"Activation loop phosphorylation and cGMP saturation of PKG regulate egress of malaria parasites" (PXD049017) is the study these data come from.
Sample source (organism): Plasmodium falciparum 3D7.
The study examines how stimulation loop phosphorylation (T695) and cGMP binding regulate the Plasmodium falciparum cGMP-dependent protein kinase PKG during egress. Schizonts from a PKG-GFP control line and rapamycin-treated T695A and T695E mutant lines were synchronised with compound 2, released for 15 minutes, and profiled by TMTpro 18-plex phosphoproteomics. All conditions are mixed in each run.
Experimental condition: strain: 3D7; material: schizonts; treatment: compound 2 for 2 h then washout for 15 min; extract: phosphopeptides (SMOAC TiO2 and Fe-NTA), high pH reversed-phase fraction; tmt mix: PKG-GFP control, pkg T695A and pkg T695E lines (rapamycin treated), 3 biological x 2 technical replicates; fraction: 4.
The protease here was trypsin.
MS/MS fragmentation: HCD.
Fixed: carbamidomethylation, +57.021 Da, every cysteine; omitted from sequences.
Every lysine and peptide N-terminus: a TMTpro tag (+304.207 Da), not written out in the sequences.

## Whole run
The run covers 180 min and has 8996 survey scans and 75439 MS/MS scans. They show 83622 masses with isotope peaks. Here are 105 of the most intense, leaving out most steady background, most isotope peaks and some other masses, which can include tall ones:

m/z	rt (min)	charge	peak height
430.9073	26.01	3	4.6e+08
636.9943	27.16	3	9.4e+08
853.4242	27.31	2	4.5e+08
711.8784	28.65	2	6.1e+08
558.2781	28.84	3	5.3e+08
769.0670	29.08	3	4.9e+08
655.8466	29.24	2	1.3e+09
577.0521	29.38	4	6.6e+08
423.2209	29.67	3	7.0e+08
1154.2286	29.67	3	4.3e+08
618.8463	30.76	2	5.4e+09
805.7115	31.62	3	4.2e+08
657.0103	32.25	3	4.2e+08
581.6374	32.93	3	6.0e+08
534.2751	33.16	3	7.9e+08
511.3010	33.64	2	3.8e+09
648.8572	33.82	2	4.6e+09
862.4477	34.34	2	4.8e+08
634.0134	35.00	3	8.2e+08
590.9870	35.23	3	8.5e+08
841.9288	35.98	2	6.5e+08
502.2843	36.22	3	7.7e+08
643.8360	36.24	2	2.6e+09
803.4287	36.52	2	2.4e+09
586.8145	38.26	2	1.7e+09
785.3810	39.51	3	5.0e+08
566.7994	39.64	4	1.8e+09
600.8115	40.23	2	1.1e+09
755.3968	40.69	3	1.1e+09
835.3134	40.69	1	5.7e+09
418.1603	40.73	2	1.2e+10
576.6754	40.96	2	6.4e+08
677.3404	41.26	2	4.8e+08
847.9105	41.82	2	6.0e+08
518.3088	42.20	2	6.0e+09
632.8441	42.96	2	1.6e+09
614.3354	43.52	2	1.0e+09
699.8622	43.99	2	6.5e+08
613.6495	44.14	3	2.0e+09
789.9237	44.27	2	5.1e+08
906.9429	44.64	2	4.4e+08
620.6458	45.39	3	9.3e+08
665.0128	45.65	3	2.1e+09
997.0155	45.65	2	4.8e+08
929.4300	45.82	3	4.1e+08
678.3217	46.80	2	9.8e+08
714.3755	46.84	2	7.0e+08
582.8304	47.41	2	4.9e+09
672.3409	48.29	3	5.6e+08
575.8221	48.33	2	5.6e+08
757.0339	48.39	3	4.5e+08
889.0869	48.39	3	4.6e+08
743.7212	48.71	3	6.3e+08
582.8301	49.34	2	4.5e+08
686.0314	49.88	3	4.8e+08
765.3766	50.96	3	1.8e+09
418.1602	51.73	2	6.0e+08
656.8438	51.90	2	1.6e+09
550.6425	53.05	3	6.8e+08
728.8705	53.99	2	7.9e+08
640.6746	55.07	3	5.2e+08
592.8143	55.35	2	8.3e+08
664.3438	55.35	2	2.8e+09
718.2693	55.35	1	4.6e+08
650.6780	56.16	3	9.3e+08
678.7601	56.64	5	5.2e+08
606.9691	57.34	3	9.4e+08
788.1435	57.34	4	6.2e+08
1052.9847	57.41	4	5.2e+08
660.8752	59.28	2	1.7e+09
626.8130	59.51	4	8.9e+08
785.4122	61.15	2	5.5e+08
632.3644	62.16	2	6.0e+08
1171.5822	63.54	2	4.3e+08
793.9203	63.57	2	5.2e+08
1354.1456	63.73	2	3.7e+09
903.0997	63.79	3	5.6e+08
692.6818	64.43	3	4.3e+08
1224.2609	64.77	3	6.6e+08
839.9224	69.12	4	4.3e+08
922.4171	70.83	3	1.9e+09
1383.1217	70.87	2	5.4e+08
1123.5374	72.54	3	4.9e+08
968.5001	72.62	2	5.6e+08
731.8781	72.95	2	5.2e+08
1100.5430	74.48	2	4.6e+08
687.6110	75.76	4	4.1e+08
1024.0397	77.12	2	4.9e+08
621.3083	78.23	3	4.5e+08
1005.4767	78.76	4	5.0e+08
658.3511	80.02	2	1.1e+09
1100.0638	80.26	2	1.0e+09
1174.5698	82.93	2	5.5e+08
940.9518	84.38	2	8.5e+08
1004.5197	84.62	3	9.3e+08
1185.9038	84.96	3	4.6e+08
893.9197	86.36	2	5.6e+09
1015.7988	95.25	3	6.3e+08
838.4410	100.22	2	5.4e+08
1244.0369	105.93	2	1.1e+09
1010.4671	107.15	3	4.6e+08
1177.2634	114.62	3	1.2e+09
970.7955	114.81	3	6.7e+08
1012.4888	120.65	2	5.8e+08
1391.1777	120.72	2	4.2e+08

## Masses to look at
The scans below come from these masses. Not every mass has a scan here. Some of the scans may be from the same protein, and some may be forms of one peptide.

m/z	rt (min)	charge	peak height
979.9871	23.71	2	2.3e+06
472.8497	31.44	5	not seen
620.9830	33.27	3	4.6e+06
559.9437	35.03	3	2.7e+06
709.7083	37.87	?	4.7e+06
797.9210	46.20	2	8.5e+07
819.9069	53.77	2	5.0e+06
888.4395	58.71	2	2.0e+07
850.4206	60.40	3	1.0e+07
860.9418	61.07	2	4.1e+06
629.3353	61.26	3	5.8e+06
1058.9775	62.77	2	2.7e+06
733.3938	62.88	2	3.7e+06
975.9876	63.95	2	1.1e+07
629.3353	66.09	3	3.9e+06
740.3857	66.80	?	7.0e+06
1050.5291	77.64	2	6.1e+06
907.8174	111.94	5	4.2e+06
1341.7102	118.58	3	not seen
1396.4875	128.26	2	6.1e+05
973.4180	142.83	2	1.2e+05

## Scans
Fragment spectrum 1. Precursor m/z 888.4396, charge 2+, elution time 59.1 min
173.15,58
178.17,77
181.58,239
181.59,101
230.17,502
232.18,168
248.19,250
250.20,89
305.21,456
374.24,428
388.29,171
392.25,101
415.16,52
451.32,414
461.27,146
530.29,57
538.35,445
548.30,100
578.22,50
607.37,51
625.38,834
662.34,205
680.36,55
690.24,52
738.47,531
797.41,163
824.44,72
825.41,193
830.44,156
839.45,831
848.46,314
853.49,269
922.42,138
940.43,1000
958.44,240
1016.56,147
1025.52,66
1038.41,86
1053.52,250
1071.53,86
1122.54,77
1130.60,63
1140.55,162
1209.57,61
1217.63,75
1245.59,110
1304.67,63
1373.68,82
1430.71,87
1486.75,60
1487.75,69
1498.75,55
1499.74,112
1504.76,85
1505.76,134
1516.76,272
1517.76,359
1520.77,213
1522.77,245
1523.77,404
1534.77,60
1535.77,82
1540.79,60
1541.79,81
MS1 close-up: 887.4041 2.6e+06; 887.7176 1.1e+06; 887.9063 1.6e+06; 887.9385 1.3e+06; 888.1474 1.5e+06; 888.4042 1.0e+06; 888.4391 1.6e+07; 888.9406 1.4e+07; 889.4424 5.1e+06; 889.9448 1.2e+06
Annotated peaks: 451.32 y1 +K, 538.35 y2 +S, 625.38 y3 +S, 738.47 y4 +I, 853.49 y5 +D, 1016.56 y6 +Y, 1130.60 y7 +N, 1217.63 y8 +S, 1304.67 y9 +S, 1038.41 b6, 607.37 y3-H2O, 461.27 b2-H3PO4, 548.30 b3-H3PO4, 662.34 b4-H3PO4, 825.41 b5-H3PO4, 940.43 b6-H3PO4, 1053.52 b7-H3PO4, 1140.55 b8-H3PO4, 839.45 parent-H3PO4++, 305.21 cleaved tag
Top hit: S(ph)SSNYDISSK
Conf.: 0.70
Lower-ranked matches: SS(ph)SNYDISSK (0.25)

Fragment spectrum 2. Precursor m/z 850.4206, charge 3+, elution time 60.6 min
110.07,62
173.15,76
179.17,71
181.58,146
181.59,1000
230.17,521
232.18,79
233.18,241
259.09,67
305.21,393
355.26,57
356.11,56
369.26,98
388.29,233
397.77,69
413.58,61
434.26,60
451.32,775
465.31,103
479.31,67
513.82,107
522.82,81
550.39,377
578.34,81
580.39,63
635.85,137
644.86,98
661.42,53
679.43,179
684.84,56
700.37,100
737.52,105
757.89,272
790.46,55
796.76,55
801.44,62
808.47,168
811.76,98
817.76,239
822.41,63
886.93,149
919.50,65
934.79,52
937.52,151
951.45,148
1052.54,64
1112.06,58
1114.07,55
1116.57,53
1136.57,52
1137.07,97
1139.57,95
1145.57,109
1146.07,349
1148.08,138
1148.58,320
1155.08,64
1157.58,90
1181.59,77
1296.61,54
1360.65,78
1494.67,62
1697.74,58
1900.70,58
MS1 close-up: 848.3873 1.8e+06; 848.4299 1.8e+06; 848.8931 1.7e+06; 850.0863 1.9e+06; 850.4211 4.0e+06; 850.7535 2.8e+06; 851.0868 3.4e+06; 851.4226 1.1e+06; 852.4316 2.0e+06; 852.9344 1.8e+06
Annotated peaks: 451.32 y1 +K, 550.39 y2 +V, 679.43 y3 +E, 808.47 y4 +E, 937.52 y5 +E, 1052.54 y6 +D, 1181.59 y7 +E, 1296.61 y8 +D, 737.52 b1 +K, 369.26 b1++, 397.77 b2++ +G, 479.31 b3++ +Y, 684.84 b6++ +S(ph)ED, 661.42 y3-H2O, 790.46 y4-H2O, 919.50 y5-H2O, 1494.67 y10-H3PO4, 513.82 b4-H3PO4++, 578.34 b5-H3PO4++, 635.85 b6-H3PO4++, 700.37 b7-H3PO4++, 757.89 b8-H3PO4++, 822.41 b9-H3PO4++, 886.93 b10-H3PO4++, 951.45 b11-H3PO4++, 817.76 parent-H3PO4+++, 259.09 int(EE), 305.21 cleaved tag
Top hit: KGYS(ph)EDEDEEEVK
Conf.: 0.99

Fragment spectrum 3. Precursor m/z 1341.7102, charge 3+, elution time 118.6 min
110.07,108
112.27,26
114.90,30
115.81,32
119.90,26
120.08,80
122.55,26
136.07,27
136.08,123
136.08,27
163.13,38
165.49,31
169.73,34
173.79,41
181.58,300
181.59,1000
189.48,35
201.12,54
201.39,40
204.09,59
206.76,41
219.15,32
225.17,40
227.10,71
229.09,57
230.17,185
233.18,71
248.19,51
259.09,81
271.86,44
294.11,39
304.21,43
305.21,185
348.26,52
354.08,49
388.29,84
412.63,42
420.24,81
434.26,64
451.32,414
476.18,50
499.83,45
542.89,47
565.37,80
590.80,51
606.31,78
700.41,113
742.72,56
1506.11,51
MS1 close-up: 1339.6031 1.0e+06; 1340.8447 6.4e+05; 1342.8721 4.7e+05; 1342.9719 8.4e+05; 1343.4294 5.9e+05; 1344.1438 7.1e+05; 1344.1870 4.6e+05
Annotated peaks: -
Top hit: no reliable match

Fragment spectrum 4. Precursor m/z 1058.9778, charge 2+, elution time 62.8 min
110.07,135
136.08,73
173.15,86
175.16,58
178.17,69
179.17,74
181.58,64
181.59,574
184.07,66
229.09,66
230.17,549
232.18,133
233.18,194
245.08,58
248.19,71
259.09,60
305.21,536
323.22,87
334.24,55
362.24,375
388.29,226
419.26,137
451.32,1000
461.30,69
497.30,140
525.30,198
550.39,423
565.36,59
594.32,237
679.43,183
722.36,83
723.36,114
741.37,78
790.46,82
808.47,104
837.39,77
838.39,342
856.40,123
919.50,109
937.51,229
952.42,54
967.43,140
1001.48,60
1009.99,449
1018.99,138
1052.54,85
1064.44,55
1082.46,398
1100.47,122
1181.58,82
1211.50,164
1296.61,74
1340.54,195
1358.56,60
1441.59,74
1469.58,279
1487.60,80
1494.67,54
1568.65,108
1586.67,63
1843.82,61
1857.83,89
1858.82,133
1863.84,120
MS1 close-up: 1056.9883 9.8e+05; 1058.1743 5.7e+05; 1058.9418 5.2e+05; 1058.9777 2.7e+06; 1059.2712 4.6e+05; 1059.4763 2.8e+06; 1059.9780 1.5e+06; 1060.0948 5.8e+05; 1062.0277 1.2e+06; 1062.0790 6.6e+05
Relative to scan 2, this peptide measures about 432.30 Da lighter. Recurring here: that scan's y1, y2, y3, y4, y5, y6, y7 and y8.
Annotated peaks: 451.32 y1 +K, 550.39 y2 +V, 679.43 y3 +E, 808.47 y4 +E, 937.51 y5 +E, 1052.54 y6 +D, 1181.58 y7 +E, 1296.61 y8 +D, 362.24 b1 +G, 525.30 b2 +Y, 790.46 y4-H2O, 919.50 y5-H2O, 1494.67 y10-H3PO4, 594.32 b3-H3PO4, 723.36 b4-H3PO4, 838.39 b5-H3PO4, 967.43 b6-H3PO4, 1082.46 b7-H3PO4, 1211.50 b8-H3PO4, 1340.54 b9-H3PO4, 1469.58 b10-H3PO4, 1568.65 b11-H3PO4, 334.24 a1, 497.30 a2, 1009.99 parent-H3PO4++, 245.08 int(ED), 259.09 int(EE), 136.08 Imm-Y, 305.21 cleaved tag
Top hit: GYS(ph)EDEDEEEVK
Conf.: 0.99

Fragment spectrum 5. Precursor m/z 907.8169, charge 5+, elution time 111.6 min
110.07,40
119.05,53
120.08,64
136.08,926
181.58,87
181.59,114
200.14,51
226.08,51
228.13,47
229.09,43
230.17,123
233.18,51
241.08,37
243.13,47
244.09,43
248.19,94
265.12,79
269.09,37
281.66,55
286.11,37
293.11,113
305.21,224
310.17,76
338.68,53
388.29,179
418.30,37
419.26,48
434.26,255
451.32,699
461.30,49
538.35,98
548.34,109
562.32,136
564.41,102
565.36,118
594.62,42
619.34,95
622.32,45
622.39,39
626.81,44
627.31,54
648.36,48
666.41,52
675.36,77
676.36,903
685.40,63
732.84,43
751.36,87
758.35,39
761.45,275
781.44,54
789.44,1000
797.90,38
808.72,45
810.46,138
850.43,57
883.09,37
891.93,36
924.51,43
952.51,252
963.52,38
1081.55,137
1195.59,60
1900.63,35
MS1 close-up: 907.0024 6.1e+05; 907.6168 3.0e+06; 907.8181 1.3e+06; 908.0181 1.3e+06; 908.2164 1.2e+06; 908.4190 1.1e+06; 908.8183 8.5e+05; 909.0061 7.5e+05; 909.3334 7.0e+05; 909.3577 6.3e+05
Annotated peaks: -
Top hit: no peptide assigned

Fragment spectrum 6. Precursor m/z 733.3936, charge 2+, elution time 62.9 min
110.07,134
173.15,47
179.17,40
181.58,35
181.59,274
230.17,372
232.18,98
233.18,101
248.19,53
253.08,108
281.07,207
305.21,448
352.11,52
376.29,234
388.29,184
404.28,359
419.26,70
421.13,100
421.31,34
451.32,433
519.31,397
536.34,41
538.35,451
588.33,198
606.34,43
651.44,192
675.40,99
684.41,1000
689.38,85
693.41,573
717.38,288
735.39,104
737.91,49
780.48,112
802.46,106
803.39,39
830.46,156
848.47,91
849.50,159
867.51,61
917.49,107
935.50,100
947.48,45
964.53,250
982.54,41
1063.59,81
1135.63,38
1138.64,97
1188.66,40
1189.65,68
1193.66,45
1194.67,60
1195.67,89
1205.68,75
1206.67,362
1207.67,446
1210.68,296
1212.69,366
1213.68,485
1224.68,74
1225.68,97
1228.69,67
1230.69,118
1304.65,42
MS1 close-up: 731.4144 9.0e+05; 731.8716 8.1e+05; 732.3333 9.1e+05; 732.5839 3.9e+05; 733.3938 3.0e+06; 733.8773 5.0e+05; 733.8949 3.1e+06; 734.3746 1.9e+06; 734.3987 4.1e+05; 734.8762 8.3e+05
Annotated peaks: 451.32 y1 +K, 538.35 y2 +S, 651.44 y3 +I, 780.48 y4 +E, 947.48 y5 +S(ph), 404.28 b1 +V, 519.31 b2 +D, 849.50 y5-H3PO4, 964.53 y6-H3PO4, 588.33 b3-H3PO4, 717.38 b4-H3PO4, 830.46 b5-H3PO4, 917.49 b6-H3PO4, 376.29 a1, 684.41 parent-H3PO4++, 305.21 cleaved tag
Top hit: VDS(ph)EISK
Conf.: 0.99

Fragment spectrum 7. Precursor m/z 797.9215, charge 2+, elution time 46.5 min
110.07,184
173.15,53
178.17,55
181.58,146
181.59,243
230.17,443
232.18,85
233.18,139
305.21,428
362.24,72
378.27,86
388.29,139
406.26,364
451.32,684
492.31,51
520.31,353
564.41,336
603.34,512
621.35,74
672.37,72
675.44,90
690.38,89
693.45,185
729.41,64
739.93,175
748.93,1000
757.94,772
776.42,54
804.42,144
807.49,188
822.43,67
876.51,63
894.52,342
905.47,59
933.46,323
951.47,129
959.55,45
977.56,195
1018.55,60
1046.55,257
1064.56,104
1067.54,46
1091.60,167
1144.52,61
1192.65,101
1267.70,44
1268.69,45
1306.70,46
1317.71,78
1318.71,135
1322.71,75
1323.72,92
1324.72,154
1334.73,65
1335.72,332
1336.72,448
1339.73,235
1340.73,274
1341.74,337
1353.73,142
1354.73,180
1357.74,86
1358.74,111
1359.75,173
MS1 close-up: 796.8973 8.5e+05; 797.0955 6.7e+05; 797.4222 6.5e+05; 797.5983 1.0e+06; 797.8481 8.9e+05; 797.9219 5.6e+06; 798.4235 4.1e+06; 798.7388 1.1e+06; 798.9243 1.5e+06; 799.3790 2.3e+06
Annotated peaks: 451.32 y1 +K, 564.41 y2 +L, 693.45 y3 +E, 807.49 y4 +N, 406.26 b1 +T, 520.31 b2 +N, 621.35 b3 +T, 1144.52 b7, 675.44 y3-H2O, 876.51 y5-H3PO4, 977.56 y6-H3PO4, 1091.60 y7-H3PO4, 603.34 b3-H2O, 690.38 b4-H3PO4, 804.42 b5-H3PO4, 933.46 b6-H3PO4, 1046.55 b7-H3PO4, 378.27 a1, 492.31 a2, 748.93 parent-H3PO4++, 305.21 cleaved tag
Top hit: TNTS(ph)NELK
Conf.: 0.90
Lower-ranked matches: TNT(ph)SNELK (0.10)

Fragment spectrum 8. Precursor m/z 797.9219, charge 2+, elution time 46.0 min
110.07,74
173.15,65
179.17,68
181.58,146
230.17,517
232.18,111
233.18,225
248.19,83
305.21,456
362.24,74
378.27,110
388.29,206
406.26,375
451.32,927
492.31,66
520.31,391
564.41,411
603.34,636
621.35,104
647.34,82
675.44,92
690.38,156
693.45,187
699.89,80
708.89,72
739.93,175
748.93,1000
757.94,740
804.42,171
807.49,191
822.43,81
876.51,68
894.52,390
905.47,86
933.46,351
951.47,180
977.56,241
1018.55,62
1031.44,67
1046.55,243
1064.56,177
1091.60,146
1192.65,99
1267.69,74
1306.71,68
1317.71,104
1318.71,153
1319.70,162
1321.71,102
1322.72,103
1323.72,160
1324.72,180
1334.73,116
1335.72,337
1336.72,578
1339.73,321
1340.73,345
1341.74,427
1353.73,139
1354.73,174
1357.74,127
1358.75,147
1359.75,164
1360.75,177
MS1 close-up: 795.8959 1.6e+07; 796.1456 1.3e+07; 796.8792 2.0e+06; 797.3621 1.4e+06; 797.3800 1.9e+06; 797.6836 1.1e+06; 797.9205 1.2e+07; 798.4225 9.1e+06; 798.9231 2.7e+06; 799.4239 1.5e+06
Same precursor as scan 7 and at about the same time. Shared peaks include scan 7's b1, b2, b3, y1, y2, y3 and y4.
Annotated peaks: 451.32 y1 +K, 564.41 y2 +L, 693.45 y3 +E, 807.49 y4 +N, 406.26 b1 +T, 520.31 b2 +N, 621.35 b3 +T, 1031.44 b6 +S(ph)NE, 675.44 y3-H2O, 876.51 y5-H3PO4, 977.56 y6-H3PO4, 1091.60 y7-H3PO4, 603.34 b3-H2O, 690.38 b4-H3PO4, 804.42 b5-H3PO4, 933.46 b6-H3PO4, 1046.55 b7-H3PO4, 378.27 a1, 492.31 a2, 748.93 parent-H3PO4++, 305.21 cleaved tag
Top hit: TNTS(ph)NELK
Conf.: 0.95

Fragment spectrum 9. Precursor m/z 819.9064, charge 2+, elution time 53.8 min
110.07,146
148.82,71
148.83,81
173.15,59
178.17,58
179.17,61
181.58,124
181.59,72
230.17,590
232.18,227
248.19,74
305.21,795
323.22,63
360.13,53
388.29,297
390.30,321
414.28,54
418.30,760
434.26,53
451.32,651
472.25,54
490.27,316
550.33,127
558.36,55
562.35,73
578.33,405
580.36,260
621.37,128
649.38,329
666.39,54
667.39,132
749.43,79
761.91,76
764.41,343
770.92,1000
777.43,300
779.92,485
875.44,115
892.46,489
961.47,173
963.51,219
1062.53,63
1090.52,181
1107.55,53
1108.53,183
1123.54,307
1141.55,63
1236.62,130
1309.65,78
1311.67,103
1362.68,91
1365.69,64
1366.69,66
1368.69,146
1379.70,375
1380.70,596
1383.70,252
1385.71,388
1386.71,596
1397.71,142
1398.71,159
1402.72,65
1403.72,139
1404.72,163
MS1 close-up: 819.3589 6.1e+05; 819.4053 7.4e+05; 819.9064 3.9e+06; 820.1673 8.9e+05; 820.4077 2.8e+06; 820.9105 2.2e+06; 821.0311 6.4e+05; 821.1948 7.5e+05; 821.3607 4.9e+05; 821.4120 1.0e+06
Annotated peaks: 451.32 y1 +K, 580.36 y2 +E, 418.30 b1 +L, 578.33 b2 +C, 777.43 b4 +AQ, 892.46 b5 +D, 562.35 y2-H2O, 649.38 y3-H3PO4, 764.41 y4-H3PO4, 963.51 y6-H3PO4, 1123.54 y7-H3PO4, 961.47 b6-H3PO4, 1090.52 b7-H3PO4, 390.30 a1, 550.33 a2, 621.37 a3, 749.43 a4, 770.92 parent-H3PO4++, 360.13 int(CAQ), 305.21 cleaved tag
Top hit: LCAQDS(ph)EK
Conf.: 0.95

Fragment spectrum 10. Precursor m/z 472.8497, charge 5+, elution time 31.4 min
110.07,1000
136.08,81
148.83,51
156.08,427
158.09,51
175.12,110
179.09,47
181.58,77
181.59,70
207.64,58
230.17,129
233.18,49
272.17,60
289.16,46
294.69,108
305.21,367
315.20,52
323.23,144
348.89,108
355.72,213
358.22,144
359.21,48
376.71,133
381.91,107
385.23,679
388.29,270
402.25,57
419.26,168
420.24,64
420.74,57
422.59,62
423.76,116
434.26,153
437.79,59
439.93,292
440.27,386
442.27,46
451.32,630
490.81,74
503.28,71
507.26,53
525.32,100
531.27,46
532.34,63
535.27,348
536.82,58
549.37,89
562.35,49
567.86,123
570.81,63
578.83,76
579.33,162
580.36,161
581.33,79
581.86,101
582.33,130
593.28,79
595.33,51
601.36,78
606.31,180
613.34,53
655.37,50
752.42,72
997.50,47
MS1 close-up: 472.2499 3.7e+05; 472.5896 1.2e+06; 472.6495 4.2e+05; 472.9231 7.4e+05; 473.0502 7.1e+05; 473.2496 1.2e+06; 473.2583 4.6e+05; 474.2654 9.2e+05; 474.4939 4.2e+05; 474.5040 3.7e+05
Annotated peaks: 175.12 y1 +R, 289.16 y2 +N, 402.25 y3 +L, 385.23 y6++ +PNR, 507.26 y8++ +ED, 593.28 y10++ +GD, 420.24 b1 +D, 535.27 b2 +D, 606.31 b3 +A, 531.27 b9+++, 158.09 y1-NH3, 655.37 y5-NH3, 752.42 y6-NH3, 376.71 y6-NH3++, 595.33 int(PNRLN), 110.07 Imm-H, 305.21 cleaved tag
Top hit: DDAHKGDEDPNRLNR
Conf.: 0.99

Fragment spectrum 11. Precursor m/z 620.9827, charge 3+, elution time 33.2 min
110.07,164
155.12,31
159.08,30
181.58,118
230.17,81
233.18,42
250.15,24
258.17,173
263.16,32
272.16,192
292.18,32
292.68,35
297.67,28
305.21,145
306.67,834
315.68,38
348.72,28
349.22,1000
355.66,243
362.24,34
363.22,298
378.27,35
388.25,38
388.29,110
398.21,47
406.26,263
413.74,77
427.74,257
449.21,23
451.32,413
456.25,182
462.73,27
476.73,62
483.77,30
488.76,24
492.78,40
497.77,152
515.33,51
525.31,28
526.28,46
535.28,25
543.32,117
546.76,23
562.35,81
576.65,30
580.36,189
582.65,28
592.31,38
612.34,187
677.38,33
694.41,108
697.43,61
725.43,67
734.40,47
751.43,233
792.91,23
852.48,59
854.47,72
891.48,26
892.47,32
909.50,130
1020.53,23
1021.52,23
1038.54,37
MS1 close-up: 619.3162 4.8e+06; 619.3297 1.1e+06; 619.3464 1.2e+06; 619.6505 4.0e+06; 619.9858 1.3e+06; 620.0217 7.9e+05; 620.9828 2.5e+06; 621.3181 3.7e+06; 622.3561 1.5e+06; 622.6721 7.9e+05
Annotated peaks: 451.32 y1 +K, 580.36 y2 +E, 694.41 y3 +N, 751.43 y4 +G, 852.48 y5 +T, 909.50 y6 +G, 1038.54 y7 +E, 406.26 b1 +T, 543.32 b2 +H, 272.16 b2++, 355.66 b3++ +S(ph), 476.73 b5++ +LE, 562.35 y2-H2O, 677.38 y3-NH3, 734.40 y4-NH3, 891.48 y6-H2O, 892.47 y6-NH3, 1020.53 y7-H2O, 1021.52 y7-NH3, 525.31 b2-H2O, 263.16 b2-H2O++, 612.34 b3-H3PO4, 306.67 b3-H3PO4++, 725.43 b4-H3PO4, 363.22 b4-H3PO4++, 854.47 b5-H3PO4, 427.74 b5-H3PO4++, 456.25 b6-H3PO4++, 546.76 b7-H2O++, 535.28 b8-H3PO4++, 592.31 b9-H3PO4++, 378.27 a1, 515.33 a2, 159.08 int(GT), 110.07 Imm-H, 305.21 cleaved tag
Top hit: THS(ph)LEGTGNEK
Conf.: 0.98

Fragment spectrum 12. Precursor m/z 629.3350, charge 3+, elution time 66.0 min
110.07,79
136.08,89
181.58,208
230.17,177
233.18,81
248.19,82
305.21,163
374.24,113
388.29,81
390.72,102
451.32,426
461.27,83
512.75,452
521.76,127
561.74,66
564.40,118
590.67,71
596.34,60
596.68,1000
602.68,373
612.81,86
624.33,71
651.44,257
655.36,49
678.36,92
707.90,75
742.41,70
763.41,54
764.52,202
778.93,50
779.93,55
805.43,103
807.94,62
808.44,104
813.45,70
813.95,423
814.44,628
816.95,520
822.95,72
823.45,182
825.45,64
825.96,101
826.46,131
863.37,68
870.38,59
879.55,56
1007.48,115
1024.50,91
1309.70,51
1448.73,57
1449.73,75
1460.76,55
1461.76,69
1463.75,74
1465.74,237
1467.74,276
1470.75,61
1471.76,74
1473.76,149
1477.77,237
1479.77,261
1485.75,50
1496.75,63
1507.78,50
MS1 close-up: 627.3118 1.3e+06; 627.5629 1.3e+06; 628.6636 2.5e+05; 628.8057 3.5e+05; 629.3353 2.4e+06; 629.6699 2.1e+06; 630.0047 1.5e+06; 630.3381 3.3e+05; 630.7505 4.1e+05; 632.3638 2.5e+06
Annotated peaks: 451.32 y1 +K, 564.40 y2 +I, 651.44 y3 +S, 764.52 y4 +I, 879.55 y5 +D, 707.90 y9++, 561.74 b6++, 461.27 b2-H3PO4, 624.33 b3-H3PO4, 390.72 b4-H3PO4++, 1024.50 b6-H3PO4, 512.75 b6-H3PO4++, 612.81 b8-H3PO4++, 596.68 parent-H3PO4+++, 136.08 Imm-Y, 305.21 cleaved tag
Top hit: S(ph)SYREDISIK
Conf.: 0.95

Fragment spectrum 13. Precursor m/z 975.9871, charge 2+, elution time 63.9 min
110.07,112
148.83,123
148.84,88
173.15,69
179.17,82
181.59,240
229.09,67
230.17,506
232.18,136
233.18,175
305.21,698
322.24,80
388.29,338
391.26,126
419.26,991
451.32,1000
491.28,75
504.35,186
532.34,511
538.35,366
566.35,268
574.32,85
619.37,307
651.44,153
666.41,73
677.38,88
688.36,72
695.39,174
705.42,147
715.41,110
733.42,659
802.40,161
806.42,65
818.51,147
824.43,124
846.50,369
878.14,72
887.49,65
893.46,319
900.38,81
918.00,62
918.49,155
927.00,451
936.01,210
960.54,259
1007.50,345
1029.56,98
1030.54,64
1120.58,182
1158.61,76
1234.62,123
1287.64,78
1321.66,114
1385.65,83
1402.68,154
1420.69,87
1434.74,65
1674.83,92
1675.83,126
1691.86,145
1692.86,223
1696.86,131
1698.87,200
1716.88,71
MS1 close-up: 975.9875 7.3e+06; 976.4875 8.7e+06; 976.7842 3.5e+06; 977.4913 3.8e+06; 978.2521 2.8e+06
Annotated peaks: 451.32 y1 +K, 566.35 y2 +D, 695.39 y3 +E, 824.43 y4 +E, 419.26 b1 +N, 532.34 b2 +L, 619.37 b3 +S, 733.42 b4 +N, 846.50 b5 +I, 960.54 b6 +N, 677.38 y3-H2O, 806.42 y4-H2O, 893.46 y5-H3PO4, 1007.50 y6-H3PO4, 1120.58 y7-H3PO4, 1234.62 y8-H3PO4, 1321.66 y9-H3PO4, 1434.74 y10-H3PO4, 715.41 b4-H2O, 1029.56 b7-H3PO4, 1158.61 b8-H3PO4, 1287.64 b9-H3PO4, 1402.68 b10-H3PO4, 391.26 a1, 504.35 a2, 705.42 a4, 818.51 a5, 927.00 parent-H3PO4++, 305.21 cleaved tag
Top hit: NLSNINS(ph)EEDK
Conf.: 0.99

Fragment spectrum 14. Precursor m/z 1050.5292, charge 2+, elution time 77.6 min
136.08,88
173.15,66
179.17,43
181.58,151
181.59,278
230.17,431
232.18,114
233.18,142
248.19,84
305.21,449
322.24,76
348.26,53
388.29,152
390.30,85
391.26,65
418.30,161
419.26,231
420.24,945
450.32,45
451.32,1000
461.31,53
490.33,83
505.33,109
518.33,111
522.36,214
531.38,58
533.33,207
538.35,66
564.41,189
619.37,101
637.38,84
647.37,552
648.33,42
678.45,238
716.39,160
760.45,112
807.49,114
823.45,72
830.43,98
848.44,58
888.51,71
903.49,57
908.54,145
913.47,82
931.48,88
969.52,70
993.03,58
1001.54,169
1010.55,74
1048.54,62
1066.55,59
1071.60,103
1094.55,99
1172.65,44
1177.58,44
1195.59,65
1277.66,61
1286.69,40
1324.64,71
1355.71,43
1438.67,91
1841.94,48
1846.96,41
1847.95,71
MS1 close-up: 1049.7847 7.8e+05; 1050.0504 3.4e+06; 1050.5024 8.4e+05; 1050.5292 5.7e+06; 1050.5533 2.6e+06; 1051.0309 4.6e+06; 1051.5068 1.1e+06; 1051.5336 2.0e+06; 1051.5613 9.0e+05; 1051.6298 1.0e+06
Annotated peaks: 451.32 y1 +K, 564.41 y2 +I, 678.45 y3 +N, 807.49 y4 +E, 908.54 y5 +T, 1071.60 y6 +Y, 1172.65 y7 +T, 1286.69 y8 +N, 420.24 b1 +D, 533.33 b2 +I, 647.37 b3 +N, 1355.71 y9-H3PO4, 716.39 b4-H3PO4, 830.43 b5-H3PO4, 931.48 b6-H3PO4, 1094.55 b7-H3PO4, 1195.59 b8-H3PO4, 1324.64 b9-H3PO4, 1438.67 b10-H3PO4, 505.33 a2, 619.37 a3, 1001.54 parent-H3PO4++, 136.08 Imm-Y, 305.21 cleaved tag
Top hit: DINS(ph)NTYTENIK
Conf.: 0.95
Lower-ranked matches: DINSNT(ph)YTENIK (0.05)

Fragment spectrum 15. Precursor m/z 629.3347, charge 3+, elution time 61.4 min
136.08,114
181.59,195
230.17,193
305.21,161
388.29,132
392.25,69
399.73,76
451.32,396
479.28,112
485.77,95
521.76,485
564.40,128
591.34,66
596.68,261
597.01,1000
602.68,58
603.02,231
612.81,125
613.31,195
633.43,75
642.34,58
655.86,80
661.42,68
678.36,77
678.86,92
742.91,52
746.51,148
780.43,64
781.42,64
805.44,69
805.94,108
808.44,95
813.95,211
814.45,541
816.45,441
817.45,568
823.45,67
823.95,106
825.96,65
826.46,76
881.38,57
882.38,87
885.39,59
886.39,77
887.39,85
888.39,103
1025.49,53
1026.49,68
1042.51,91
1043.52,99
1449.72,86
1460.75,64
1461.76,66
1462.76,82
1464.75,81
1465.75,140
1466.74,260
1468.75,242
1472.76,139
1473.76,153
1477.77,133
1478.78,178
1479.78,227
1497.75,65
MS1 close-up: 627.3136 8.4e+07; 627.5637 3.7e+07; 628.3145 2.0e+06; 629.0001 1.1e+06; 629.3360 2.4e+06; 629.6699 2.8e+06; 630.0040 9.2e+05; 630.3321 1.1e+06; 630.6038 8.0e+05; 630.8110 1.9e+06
Annotated peaks: 451.32 y1 +K, 564.40 y2 +I, 392.25 b1 +S, 479.28 b2 +S, 642.34 b3 +Y, 399.73 b4++ +R, 1042.51 b6 +ED, 521.76 b6++, 633.43 y3-H3PO4, 746.51 y4-H3PO4, 780.43 b4-H2O, 781.42 b4-NH3, 1025.49 b6-NH3, 612.81 b8-H3PO4++, 596.68 parent-H3PO4+++, 136.08 Imm-Y, 305.21 cleaved tag, 1026.49 b6-NH3 isotope, 1043.52 b6 isotope
Top hit: SSYREDIS(ph)IK
Conf.: 0.99

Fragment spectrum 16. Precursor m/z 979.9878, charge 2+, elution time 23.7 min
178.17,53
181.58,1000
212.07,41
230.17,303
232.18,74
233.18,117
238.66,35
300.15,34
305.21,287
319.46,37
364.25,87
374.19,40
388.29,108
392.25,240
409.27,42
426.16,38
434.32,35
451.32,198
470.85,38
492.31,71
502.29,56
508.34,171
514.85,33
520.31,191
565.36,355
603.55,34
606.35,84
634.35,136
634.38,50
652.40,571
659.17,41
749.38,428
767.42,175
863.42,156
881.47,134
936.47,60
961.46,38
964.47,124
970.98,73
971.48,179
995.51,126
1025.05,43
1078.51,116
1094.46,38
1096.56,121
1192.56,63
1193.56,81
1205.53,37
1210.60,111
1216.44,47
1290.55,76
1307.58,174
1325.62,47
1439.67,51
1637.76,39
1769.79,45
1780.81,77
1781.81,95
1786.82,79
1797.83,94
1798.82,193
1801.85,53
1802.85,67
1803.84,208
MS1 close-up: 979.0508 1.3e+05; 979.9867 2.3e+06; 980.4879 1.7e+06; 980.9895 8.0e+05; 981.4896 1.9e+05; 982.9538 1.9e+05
Annotated peaks: 451.32 y1 +K, 508.34 y2 +G, 565.36 y3 +G, 652.40 y4 +S, 767.42 y5 +D, 881.47 y6 +N, 995.51 y7 +N, 1096.56 y8 +T, 1210.60 y9 +N, 1325.62 y10 +D, 1439.67 y11 +N, 392.25 b1 +S, 520.31 b2 +Q, 634.35 b3 +N, 749.38 b4 +D, 863.42 b5 +N, 964.47 b6 +T, 1078.51 b7 +N, 1192.56 b8 +N, 1307.58 b9 +D, 634.38 y4-H2O, 502.29 b2-H2O, 1290.55 b9-NH3, 364.25 a1, 492.31 a2, 606.35 a3, 936.47 a6, 970.98 parent-H2O++, 971.48 parent-NH3++, 305.21 cleaved tag, 1193.56 b8 isotope
Top hit: SQNDNTNNDSGGK
Conf.: 0.99

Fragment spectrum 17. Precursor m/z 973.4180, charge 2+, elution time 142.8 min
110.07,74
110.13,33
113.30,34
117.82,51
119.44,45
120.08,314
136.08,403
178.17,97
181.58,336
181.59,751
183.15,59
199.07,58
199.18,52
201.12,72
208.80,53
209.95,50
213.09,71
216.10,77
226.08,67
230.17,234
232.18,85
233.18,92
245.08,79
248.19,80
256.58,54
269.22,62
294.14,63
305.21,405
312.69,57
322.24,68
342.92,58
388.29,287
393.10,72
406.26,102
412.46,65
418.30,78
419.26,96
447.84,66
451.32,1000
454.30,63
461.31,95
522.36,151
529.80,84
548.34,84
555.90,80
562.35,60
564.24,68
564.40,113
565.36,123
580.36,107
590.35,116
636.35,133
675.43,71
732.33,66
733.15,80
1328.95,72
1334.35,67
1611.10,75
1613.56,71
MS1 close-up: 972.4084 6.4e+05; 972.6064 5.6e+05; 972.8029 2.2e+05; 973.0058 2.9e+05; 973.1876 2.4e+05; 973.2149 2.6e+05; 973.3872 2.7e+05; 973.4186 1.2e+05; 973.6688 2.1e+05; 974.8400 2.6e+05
Annotated peaks: -
Top hit: no reliable match

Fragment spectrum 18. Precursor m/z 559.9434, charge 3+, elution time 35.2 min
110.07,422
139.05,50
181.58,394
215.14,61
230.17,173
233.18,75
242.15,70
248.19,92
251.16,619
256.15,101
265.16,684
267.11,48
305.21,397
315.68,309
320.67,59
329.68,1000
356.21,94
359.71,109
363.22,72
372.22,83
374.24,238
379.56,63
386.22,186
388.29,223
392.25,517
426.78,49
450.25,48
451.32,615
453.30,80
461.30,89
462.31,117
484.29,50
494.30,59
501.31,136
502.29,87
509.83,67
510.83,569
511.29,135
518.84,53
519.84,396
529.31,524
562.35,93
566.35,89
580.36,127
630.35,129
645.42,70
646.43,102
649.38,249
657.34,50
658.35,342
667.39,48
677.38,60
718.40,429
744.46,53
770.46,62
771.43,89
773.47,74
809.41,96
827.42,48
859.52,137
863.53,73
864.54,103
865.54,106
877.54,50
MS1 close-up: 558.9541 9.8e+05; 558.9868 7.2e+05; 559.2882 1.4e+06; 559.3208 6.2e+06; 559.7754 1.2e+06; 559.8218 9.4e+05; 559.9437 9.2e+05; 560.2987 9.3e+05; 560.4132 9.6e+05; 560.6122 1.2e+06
Annotated peaks: 451.32 y1 +K, 580.36 y2 +E, 392.25 b1 +S, 529.31 b2 +H, 265.16 b2++, 658.35 b3 +E, 329.68 b3++, 771.43 b4 +L, 386.22 b4++, 562.35 y2-H2O, 649.38 y3-H3PO4, 809.41 y4-H3PO4, 511.29 b2-H2O, 256.15 b2-H2O++, 320.67 b3-H2O++, 501.31 a2, 630.35 a3, 267.11 int(HE), 110.07 Imm-H, 305.21 cleaved tag
Top hit: SHELCS(ph)EK
Conf.: 0.99

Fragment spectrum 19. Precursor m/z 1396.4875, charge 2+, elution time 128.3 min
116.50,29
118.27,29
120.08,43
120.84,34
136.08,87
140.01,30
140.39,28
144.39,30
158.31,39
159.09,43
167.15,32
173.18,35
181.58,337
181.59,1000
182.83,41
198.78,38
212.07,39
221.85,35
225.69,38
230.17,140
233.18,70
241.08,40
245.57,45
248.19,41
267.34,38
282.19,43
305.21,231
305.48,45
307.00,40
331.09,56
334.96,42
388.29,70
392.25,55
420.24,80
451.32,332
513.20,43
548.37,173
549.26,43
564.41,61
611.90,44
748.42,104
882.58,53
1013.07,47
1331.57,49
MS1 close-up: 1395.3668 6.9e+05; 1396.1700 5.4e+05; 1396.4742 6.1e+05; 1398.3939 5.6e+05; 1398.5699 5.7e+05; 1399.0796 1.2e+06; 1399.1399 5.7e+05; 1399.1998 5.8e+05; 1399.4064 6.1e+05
Annotated peaks: -
Top hit: no confident match

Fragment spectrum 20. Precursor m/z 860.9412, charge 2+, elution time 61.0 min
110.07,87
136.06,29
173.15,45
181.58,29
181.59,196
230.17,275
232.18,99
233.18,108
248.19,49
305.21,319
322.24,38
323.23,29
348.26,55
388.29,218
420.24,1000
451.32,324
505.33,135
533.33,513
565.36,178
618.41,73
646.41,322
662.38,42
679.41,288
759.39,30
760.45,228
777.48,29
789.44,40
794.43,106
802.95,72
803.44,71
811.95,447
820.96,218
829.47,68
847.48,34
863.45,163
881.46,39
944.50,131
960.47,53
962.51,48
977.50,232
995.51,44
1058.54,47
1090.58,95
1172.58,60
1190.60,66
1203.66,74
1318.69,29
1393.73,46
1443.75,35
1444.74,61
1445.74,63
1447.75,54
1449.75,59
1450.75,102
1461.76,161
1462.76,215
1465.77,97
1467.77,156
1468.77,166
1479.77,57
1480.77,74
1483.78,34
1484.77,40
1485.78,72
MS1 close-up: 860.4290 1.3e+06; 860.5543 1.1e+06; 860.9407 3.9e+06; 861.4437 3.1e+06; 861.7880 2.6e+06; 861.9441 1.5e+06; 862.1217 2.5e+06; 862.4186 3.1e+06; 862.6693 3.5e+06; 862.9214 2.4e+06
Annotated peaks: 451.32 y1 +K, 565.36 y2 +N, 679.41 y3 +N, 794.43 y4 +D, 420.24 b1 +D, 533.33 b2 +I, 646.41 b3 +I, 760.45 b4 +N, 662.38 y3-NH3, 863.45 y5-H3PO4, 977.50 y6-H3PO4, 1090.58 y7-H3PO4, 1203.66 y8-H3PO4, 829.47 b5-H3PO4, 944.50 b6-H3PO4, 1058.54 b7-H3PO4, 1172.58 b8-H3PO4, 505.33 a2, 618.41 a3, 811.95 parent-H3PO4++, 305.21 cleaved tag
Top hit: DIINS(ph)DNNK
Conf.: 0.99

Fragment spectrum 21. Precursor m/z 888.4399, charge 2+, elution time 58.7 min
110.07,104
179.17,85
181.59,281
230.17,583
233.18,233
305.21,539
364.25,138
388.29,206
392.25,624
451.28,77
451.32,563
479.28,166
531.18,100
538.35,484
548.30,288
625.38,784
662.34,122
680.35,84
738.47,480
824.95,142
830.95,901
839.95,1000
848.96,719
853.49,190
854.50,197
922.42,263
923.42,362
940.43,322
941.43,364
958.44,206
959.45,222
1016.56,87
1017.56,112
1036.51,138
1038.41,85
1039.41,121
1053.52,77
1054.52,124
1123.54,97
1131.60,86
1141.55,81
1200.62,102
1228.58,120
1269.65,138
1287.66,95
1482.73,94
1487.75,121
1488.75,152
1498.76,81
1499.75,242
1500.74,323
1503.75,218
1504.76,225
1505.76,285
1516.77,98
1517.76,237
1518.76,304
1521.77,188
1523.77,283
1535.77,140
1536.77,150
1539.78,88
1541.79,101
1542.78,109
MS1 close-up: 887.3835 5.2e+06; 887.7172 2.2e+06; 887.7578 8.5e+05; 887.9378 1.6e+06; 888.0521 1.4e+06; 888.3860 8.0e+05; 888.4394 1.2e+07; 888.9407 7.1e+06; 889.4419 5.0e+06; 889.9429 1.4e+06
Annotated peaks: 451.32 y1 +K, 538.35 y2 +S, 625.38 y3 +S, 738.47 y4 +I, 853.49 y5 +D, 1016.56 y6 +Y, 392.25 b1 +S, 479.28 b2 +S, 1038.41 b6, 548.30 b3-H3PO4, 662.34 b4-H3PO4, 940.43 b6-H3PO4, 1053.52 b7-H3PO4, 364.25 a1, 451.28 a2, 305.21 cleaved tag, 854.50 y5 isotope, 941.43 b6-H3PO4 isotope
Top hit: SSS(ph)NYDISSK
Conf.: 0.98

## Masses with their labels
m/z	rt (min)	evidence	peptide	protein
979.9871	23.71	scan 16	SQNDNTNNDSGGK	Uncharacterized protein (Q8IHP7)
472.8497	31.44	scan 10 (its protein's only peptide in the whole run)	DDAHKGDEDPNRLNR	Antigen UB05 (A0A143ZXE4) (rests on one peptide)
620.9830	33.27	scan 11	THS(ph)LEGTGNEK	Histone deacetylase complex subunit SAP18, putative (Q8IBX6)
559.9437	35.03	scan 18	SHELCS(ph)EK	Protein farnesyltransferase subunit beta (Q8IHP6)
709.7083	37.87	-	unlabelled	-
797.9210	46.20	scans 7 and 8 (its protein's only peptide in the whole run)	TNTS(ph)NELK	60S ribosomal protein L6, putative (A0A5K1K8V8) (rests on one peptide)
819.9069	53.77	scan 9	LCAQDS(ph)EK	Uncharacterized protein (Q8IHP7)
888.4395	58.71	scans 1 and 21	SSS(ph)NYDISSK	Histone deacetylase complex subunit SAP18, putative (Q8IBX6)
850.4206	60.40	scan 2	KGYS(ph)EDEDEEEVK	Peptidyl-prolyl cis-trans isomerase (Q8I3I0)
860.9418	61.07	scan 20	DIINS(ph)DNNK	Uncharacterized protein (Q8IHP7)
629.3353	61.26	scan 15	SSYREDIS(ph)IK	Histone deacetylase complex subunit SAP18, putative (Q8IBX6)
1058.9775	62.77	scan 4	GYS(ph)EDEDEEEVK	Peptidyl-prolyl cis-trans isomerase (Q8I3I0)
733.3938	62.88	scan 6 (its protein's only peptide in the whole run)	VDS(ph)EISK	RNA-binding protein 34, putative (Q8IJK1) (rests on one peptide)
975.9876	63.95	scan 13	NLSNINS(ph)EEDK	Uncharacterized protein (Q8IHP7)
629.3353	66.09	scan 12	S(ph)SYREDISIK	Histone deacetylase complex subunit SAP18, putative (Q8IBX6)
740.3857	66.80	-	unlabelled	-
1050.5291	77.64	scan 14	DINS(ph)NTYTENIK (site uncertain)	Protein farnesyltransferase subunit beta (Q8IHP6)
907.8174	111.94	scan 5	unlabelled	-
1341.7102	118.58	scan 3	unlabelled	-
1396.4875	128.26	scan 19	unlabelled	-
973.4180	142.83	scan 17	unlabelled	-

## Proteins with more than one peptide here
- Scans 1, 11, 12, 15 and 21: 3 peptides of Histone deacetylase complex subunit SAP18, putative (PF3D7_0711400, Q8IBX6). These scans cover residues 390-400, 516-525 and 564-573 of its 728 residues.
- Scans 2 and 4: 2 peptides of Peptidyl-prolyl cis-trans isomerase (PF3D7_0528700, Q8I3I0). These scans cover residues 6-18 of its 204 residues.
- Scans 9, 13, 16 and 20: 4 peptides of Uncharacterized protein (PF3D7_1147300, Q8IHP7). These scans cover residues 334-341, 378-386, 510-522 and 902-912 of its 1361 residues.
- Scans 14 and 18: 2 peptides of Protein farnesyltransferase subunit beta (PF3D7_1147500, Q8IHP6). These scans cover residues 713-732 of its 923 residues.